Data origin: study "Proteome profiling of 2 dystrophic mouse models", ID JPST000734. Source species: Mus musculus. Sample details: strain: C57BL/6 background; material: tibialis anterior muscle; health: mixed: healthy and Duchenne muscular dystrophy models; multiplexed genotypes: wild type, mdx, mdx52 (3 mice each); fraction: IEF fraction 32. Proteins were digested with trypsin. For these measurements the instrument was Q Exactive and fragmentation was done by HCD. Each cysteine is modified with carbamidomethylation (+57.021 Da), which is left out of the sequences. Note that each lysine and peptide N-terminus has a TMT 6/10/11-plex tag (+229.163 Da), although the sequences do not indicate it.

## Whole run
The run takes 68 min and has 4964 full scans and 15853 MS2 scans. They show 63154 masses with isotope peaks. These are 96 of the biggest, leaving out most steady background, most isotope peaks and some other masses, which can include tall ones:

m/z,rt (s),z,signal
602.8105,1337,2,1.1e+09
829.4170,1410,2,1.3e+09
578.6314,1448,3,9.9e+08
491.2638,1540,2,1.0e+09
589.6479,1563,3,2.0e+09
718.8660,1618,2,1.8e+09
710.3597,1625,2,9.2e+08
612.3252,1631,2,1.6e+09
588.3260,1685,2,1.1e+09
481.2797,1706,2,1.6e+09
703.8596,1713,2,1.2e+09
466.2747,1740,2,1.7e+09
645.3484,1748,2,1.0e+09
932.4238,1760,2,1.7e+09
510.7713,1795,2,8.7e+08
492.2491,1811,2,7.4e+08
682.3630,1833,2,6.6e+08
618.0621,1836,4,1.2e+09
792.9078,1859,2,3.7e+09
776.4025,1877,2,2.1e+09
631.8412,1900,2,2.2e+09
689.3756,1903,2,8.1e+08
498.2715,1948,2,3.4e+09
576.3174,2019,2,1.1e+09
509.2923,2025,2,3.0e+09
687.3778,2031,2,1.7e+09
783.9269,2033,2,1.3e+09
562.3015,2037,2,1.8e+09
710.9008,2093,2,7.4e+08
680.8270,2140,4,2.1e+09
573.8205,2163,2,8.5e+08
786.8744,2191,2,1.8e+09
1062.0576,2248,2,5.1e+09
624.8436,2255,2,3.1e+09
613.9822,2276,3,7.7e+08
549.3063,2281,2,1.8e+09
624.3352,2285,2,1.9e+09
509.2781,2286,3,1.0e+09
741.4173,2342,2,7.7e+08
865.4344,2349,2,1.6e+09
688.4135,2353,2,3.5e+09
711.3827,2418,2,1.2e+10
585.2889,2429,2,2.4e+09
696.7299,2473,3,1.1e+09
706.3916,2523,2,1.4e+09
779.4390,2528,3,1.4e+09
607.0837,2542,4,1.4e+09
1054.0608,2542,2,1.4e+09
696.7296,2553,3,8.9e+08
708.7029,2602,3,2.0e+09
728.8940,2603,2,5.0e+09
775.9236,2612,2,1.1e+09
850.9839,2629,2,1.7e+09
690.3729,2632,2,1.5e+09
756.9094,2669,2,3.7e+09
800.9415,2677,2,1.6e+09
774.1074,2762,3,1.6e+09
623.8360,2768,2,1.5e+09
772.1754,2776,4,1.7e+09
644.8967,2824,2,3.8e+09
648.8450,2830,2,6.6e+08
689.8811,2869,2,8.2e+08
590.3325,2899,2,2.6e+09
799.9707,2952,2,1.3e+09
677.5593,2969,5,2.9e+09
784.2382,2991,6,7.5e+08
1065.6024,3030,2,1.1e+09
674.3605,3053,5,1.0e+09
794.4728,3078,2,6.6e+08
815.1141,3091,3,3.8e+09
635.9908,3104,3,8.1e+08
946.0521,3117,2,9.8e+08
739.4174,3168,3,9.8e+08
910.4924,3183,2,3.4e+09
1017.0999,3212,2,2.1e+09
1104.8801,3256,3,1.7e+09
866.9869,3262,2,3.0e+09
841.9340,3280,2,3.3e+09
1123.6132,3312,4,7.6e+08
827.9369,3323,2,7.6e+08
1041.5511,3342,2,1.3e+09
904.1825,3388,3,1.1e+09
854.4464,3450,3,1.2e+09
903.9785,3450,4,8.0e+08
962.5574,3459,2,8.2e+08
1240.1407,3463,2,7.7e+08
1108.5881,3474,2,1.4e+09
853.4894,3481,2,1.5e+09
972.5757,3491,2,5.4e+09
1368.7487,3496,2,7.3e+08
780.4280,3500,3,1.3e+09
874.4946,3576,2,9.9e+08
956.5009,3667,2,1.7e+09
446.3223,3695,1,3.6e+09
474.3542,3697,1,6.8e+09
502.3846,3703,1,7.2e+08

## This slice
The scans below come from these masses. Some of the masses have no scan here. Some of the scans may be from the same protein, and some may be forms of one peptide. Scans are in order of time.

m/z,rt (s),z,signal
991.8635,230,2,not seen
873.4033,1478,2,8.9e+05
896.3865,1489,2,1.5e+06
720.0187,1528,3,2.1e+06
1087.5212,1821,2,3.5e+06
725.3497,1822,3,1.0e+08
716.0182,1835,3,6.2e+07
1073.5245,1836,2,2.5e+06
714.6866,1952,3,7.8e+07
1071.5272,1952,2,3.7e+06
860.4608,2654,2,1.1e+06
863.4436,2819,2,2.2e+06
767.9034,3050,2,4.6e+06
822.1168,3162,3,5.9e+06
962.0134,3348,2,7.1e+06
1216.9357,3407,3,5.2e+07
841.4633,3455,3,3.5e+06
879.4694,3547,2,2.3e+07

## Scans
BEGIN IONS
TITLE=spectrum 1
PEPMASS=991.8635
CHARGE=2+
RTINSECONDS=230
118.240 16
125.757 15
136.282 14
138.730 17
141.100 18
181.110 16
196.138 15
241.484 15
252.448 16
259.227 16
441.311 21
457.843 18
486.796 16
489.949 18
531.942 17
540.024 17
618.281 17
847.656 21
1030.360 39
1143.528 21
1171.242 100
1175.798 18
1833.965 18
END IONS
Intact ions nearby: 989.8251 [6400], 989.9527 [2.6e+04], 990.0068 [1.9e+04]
Matched peaks: nothing assigned
ID: not identified

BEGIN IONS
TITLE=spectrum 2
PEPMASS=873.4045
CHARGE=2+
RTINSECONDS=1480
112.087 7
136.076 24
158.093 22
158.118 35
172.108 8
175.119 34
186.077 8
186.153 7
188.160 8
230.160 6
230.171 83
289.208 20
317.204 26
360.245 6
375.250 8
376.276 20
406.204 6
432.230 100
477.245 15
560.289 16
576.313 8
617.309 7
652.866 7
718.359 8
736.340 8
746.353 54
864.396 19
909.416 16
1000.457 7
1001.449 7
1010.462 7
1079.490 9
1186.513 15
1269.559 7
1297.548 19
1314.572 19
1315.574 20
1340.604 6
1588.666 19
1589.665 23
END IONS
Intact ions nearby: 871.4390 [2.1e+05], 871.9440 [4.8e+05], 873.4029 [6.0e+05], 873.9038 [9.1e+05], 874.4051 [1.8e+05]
Matched peaks: 432.230 is b2 | 230.171 is intact tag | 746.353 is b5 | 175.119 is y1 | 317.204 is b1 | 136.076 is imm. Y | 158.093 is y1-NH3 | 289.208 is a1 | 1315.574 is y12 M+1 | 1314.572 is y12 | 864.396 is precursor-H2O^2+ | 1297.548 is y12-NH3 | 909.416 is b6 | 560.289 is b3 | 1186.513 is y11 | 477.245 is y5 | 718.359 is a5 | 576.313 is y6 | 736.340 is y7 | 1010.462 is b7 | 617.309 is b4 | 1000.457 is y9 | 112.087 is imm. R-NH3 | 1269.559 is b9 | 406.204 is y4 | 1340.604 is b10
ID: SDQGEYTCVASSGR
Certainty: firm

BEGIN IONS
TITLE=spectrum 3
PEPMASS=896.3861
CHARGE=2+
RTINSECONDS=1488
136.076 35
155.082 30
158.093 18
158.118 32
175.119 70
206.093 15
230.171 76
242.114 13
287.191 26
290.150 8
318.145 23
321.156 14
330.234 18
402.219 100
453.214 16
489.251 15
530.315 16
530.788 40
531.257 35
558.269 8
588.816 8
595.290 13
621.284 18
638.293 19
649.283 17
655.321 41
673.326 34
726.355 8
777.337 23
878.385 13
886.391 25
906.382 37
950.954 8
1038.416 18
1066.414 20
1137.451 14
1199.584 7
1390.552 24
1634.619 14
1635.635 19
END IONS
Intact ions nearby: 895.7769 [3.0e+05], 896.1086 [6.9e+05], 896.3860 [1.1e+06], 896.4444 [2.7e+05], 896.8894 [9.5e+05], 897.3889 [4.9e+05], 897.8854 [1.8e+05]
Matched peaks: 402.219 is b2 | 230.171 is intact tag | 175.119 is y1 | 655.321 is y5 | 906.382 is b6 | 136.076 is imm. Y | 155.082 is internal PG | 287.191 is b1 | 886.391 is y7 | 1390.552 is y11 | 777.337 is b5 | 318.145 is internal PGY | 1066.414 is b7 | 638.293 is y5-NH3 | 621.284 is a4 | 1038.416 is a7 | 158.093 is y1-NH3 | 649.283 is b4 | 489.251 is b3 | 321.156 is y2-NH3 | 1137.451 is b8 | 878.385 is a6 | 558.269 is y4 | 726.355 is y6
ID: GDSCQECAPGYYR
Certainty: firm

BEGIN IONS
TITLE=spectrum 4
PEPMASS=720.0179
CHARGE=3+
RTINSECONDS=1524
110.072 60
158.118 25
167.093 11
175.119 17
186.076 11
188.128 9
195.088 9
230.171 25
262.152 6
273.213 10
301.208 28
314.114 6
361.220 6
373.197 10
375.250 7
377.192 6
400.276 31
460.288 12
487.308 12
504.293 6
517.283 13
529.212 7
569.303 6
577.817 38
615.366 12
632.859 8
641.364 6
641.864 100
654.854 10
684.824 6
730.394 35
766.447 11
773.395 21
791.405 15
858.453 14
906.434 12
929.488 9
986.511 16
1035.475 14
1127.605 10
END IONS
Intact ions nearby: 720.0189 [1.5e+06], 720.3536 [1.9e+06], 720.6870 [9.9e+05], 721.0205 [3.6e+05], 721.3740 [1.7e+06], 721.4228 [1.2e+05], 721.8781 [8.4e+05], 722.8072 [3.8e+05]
Matched peaks: 110.072 is imm. H | 730.394 is b5 | 400.276 is b2 | 301.208 is b1 | 230.171 is intact tag | 773.395 is y6-H2O | 175.119 is y1 | 986.511 is b8 | 791.405 is y6 | 858.453 is b6 | 1035.475 is y8 | 487.308 is b3 | 906.434 is y7 | 615.366 is b4 | 460.288 is y4 | 167.093 is internal GH-CO | 273.213 is a1 | 195.088 is internal GH | 929.488 is b7 | 361.220 is y3 | 262.152 is y2
ID: AVSQDQAGHEDW[Oxidation]EVVSR
Certainty: fair

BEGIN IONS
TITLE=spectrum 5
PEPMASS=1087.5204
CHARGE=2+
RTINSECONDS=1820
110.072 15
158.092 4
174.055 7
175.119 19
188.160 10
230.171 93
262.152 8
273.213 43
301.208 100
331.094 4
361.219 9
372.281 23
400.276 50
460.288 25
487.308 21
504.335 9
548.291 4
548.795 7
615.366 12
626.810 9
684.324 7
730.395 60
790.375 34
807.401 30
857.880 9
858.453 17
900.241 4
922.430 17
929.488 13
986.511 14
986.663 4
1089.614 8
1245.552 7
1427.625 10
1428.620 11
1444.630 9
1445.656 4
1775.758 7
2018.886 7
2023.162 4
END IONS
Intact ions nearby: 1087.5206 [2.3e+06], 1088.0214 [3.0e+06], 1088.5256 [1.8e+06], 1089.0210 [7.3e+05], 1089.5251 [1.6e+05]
Matched peaks: 301.208 is b1 | 230.171 is intact tag | 730.395 is b5 | 400.276 is b2 | 273.213 is a1 | 790.375 is y6-NH3 | 807.401 is y6 | 460.288 is y4 | 372.281 is a2 | 487.308 is b3 | 175.119 is y1 | 858.453 is b6 | 922.430 is y7 | 110.072 is imm. H | 986.511 is b8 | 929.488 is b7 | 615.366 is b4 | 1428.620 is y12-NH3 M+1 | 1427.625 is y12-NH3 | 361.219 is y3 | 626.810 is b10^2+ | 857.880 is b13^2+ | 262.152 is y2 | 684.324 is b11^2+ | 1245.552 is y10 | 158.092 is y1-NH3
ID: AVSQDQAGHEDW[Dioxidation]EVVSR
Certainty: good

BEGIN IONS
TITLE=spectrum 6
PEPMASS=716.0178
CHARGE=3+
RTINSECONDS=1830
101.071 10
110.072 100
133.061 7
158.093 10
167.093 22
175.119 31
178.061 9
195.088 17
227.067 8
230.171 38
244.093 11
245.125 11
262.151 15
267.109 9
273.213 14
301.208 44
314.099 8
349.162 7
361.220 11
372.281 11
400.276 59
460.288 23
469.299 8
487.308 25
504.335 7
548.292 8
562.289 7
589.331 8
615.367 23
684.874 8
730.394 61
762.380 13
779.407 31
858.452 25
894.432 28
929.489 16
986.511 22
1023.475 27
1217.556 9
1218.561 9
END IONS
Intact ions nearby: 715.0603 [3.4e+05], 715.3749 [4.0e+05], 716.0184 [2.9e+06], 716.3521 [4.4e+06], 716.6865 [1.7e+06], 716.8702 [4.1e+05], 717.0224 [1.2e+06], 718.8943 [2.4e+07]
Against scan 5, this peptide measures about 27.99 Da lighter. Shared peaks include scan 5's b5, b6, b7, b8, y1, y2, y3 and y4. Shifted by that mass: that scan's y6 to 779.407, y7 to 894.432, y10 to 1217.556.
Matched peaks: 110.072 is imm. H | 730.394 is b5 | 400.276 is b2 | 301.208 is b1 | 230.171 is intact tag | 779.407 is y6 | 175.119 is y1 | 894.432 is y7 | 1023.475 is y8 | 487.308 is b3 | 858.452 is b6 | 460.288 is y4 | 615.367 is b4 | 986.511 is b8 | 167.093 is internal GH-CO | 195.088 is internal GH | 929.489 is b7 | 262.151 is y2 | 273.213 is a1 | 762.380 is y6-NH3 | 372.281 is a2 | 361.220 is y3 | 244.093 is internal QD | 245.125 is y2-NH3 | 158.093 is y1-NH3 | 101.071 is imm. Q | 267.109 is internal HE | 1218.561 is y10 M+1 | 1217.556 is y10 | 589.331 is y5 | 469.299 is b3-H2O | 562.289 is b9^2+
ID: AVSQDQAGHEDW[Trp->Kynurenin]EVVSR
Certainty: good

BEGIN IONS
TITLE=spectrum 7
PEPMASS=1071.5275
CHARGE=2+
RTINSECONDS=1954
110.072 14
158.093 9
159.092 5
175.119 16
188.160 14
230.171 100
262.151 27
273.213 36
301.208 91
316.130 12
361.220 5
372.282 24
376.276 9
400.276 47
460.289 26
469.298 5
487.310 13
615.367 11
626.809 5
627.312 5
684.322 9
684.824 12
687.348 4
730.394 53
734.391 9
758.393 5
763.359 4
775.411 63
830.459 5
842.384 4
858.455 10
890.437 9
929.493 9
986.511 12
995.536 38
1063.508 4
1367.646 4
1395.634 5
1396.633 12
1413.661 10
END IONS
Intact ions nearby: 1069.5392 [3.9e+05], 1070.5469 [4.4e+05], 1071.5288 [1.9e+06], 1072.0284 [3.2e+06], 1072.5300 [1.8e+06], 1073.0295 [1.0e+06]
Against scan 6, this peptide measures about 3.99 Da lighter. Recurring here: that scan's b5, b6, b7, b8, y1, y2, y3 and y4. Shifted by that mass: that scan's y6 to 775.411, y7 to 890.437.
Matched peaks: 230.171 is intact tag | 301.208 is b1 | 775.411 is y6 | 730.394 is b5 | 400.276 is b2 | 273.213 is a1 | 262.151 is y2 | 460.289 is y4 | 372.282 is a2 | 175.119 is y1 | 110.072 is imm. H | 487.310 is b3 | 986.511 is b8 | 684.824 is b11^2+ M+1 | 316.130 is internal WE | 615.367 is b4 | 858.455 is b6 | 684.322 is b11^2+ | 158.093 is y1-NH3 | 890.437 is y7 | 929.493 is b7 | 830.459 is a6 | 469.298 is b3-H2O | 159.092 is imm. W | 627.312 is b10^2+ M+1 | 361.220 is y3 | 626.809 is b10^2+ | 1395.634 is y12-NH3 | 1367.646 is b11
ID: AVSQDQAGHEDWEVVSR
Certainty: firm

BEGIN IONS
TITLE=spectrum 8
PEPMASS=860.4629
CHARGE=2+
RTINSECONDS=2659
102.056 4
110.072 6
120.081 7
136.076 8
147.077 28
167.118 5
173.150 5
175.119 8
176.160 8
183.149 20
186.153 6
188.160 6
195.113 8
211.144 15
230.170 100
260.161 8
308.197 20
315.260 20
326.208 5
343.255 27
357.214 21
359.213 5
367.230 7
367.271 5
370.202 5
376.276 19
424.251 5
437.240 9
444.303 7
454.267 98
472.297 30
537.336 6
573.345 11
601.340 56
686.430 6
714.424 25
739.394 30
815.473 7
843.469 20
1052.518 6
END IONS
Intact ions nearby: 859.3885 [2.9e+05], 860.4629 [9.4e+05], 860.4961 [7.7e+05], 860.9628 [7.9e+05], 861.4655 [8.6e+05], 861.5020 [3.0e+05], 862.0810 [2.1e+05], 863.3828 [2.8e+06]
Matched peaks: 230.170 is intact tag | 454.267 is y4 | 739.394 is b5 | 147.077 is y1 | 357.214 is y3 | 308.197 is internal PPI | 437.240 is y4-NH3 | 260.161 is y2 | 367.230 is b1 | 1052.518 is b8 | 537.336 is b3 | 110.072 is imm. H | 424.251 is b2 | 102.056 is imm. E
ID: HGLSDPSEITPPIQ
Certainty: firm

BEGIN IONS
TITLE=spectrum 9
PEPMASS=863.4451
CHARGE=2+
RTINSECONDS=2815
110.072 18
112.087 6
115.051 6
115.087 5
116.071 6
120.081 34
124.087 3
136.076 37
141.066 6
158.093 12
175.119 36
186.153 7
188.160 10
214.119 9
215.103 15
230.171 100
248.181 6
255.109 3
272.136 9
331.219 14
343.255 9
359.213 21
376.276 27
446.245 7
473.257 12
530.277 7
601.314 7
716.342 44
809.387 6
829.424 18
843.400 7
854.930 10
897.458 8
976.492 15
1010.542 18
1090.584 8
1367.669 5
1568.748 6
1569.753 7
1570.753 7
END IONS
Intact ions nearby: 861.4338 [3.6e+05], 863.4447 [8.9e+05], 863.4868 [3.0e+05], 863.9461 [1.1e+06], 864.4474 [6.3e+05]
Matched peaks: 230.171 is intact tag | 716.342 is b5 | 136.076 is imm. Y | 175.119 is y1 | 120.081 is imm. F | 359.213 is b1 | 1010.542 is y8 | 829.424 is b6 | 976.492 is b7 | 331.219 is a1 | 473.257 is b2 | 158.093 is y1-NH3 | 854.930 is precursor-NH3^2+ | 272.136 is y2-NH3 | 897.458 is y7 | 601.314 is b4 | 530.277 is b3 | 112.087 is imm. R-NH3 | 1367.669 is y12
ID: ENGADIFLYNANR
Certainty: firm

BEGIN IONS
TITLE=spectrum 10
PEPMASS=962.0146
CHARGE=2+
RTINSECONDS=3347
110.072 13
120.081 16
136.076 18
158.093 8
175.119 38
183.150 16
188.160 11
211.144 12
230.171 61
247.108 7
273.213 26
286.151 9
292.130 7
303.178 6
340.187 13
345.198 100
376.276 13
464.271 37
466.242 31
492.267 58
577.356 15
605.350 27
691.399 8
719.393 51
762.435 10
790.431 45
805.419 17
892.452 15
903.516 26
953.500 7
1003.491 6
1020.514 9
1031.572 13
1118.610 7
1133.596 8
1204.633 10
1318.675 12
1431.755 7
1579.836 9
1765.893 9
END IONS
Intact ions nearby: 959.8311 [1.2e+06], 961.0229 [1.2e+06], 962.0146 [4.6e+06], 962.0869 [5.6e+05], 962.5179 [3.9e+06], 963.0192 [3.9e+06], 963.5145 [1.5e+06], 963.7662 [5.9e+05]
Matched peaks: 345.198 is b1 | 230.171 is intact tag | 492.267 is b2 | 719.393 is b4 | 790.431 is b5 | 175.119 is y1 | 464.271 is a2 | 466.242 is y3 | 605.350 is b3 | 903.516 is b6 | 136.076 is imm. Y | 805.419 is y6 | 120.081 is imm. F | 183.150 is internal PI-CO | 892.452 is y7 | 577.356 is a3 | 1031.572 is b7 | 340.187 is internal PIE | 211.144 is internal PI | 1318.675 is y11 | 762.435 is a5 | 1204.633 is y10 | 286.151 is y2-NH3 | 1020.514 is y8 | 691.399 is a4 | 1133.596 is y9 | 158.093 is y1-NH3 | 292.130 is internal YQ | 1431.755 is y12 | 953.500 is precursor-NH3^2+ | 1118.610 is b8 | 1003.491 is y8-NH3 | 303.178 is y2
ID: DFLNALQSPIEYQR
Certainty: firm

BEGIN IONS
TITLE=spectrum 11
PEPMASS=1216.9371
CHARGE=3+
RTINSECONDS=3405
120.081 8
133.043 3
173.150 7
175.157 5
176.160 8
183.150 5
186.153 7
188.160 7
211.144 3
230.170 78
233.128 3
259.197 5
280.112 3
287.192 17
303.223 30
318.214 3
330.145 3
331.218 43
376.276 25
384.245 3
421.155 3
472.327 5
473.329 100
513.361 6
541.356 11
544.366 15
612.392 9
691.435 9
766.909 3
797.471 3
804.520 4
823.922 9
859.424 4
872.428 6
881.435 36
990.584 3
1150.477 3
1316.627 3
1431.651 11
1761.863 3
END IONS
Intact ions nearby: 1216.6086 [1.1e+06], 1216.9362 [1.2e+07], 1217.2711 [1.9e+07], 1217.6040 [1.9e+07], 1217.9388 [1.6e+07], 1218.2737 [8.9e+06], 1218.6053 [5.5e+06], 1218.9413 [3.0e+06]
Matched peaks: 473.329 is y2 | 230.170 is intact tag | 331.218 is b1 | 881.435 is b14^2+ | 303.223 is a1 | 376.276 is y1 | 544.366 is y3 | 541.356 is b3 | 691.435 is y4 | 823.922 is b13^2+ | 612.392 is b4 | 120.081 is imm. F | 513.361 is a3 | 872.428 is b14-H2O^2+ | 183.150 is internal PL-CO | 804.520 is y5 | 990.584 is y7 | 421.155 is internal PYC | 133.043 is imm. C(cam) | 211.144 is internal PL | 797.471 is b6 | 1761.863 is b14
ID: TPLAGQQFTSRDDDPYCVACFGELFAPK
Certainty: good

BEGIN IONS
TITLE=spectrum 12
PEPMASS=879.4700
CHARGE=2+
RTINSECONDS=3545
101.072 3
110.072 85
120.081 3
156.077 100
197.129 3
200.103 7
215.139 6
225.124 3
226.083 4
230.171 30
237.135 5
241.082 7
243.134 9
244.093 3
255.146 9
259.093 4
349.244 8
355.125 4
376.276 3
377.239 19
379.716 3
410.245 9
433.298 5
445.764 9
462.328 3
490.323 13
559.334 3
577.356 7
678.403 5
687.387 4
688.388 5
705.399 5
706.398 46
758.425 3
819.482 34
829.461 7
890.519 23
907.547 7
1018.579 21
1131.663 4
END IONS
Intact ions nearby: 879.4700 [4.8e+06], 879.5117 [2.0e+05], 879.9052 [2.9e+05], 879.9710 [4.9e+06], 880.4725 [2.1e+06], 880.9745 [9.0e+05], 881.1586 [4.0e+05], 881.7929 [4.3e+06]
Matched peaks: 156.077 is y1 | 110.072 is imm. H | 706.398 is b4 | 819.482 is b5 | 230.171 is intact tag | 890.519 is b6 | 1018.579 is b7 | 377.239 is b1 | 490.323 is b2 | 243.134 is internal EL | 255.146 is y2 | 349.244 is a1 | 241.082 is internal EE-H2O | 577.356 is b3 | 200.103 is internal AQ | 215.139 is internal EL-CO | 678.403 is a4 | 688.388 is b4-H2O | 237.135 is y2-H2O | 259.093 is internal EE | 226.083 is internal EN-H2O | 1131.663 is b8 | 101.072 is imm. Q | 244.093 is internal EN | 462.328 is a2 | 120.081 is imm. F | 225.124 is internal EL-H2O
ID: FLSELAQLEENVH
Certainty: firm

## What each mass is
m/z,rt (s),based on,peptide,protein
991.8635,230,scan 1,unknown,-
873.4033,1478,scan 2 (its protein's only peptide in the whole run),SDQGEYTCVASSGR,Kdr (rests on one peptide)
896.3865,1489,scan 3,GDSCQECAPGYYR,Lama5
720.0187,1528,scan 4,AVSQDQAGHEDW[Oxidation]EVVSR (uncertain),"Stbd1, if the peptide is right"
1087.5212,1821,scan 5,AVSQDQAGHEDW[Dioxidation]EVVSR,Stbd1
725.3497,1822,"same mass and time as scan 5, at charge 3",AVSQDQAGHEDW[Dioxidation]EVVSR,Stbd1
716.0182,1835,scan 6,AVSQDQAGHEDW[Trp->Kynurenin]EVVSR,Stbd1
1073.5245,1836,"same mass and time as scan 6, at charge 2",AVSQDQAGHEDW[Trp->Kynurenin]EVVSR,Stbd1
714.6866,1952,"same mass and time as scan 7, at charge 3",AVSQDQAGHEDWEVVSR,Stbd1
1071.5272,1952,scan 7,AVSQDQAGHEDWEVVSR,Stbd1
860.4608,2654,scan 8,HGLSDPSEITPPIQ,Myom2
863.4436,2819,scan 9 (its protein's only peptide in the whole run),ENGADIFLYNANR,Birc6 (rests on one peptide)
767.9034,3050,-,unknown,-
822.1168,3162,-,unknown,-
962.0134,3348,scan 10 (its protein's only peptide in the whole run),DFLNALQSPIEYQR,Arhgef25 (or a close relative) (rests on one peptide)
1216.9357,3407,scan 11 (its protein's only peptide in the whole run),TPLAGQQFTSRDDDPYCVACFGELFAPK,Fhl3 (rests on one peptide)
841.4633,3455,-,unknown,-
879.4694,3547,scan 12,FLSELAQLEENVH,Myom2

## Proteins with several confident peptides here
- Scans 8 and 12: 2 peptides of Myomesin 2 (Myom2, Q14BI5). These scans cover residues 104-116 and 591-604 of its 1463 residues.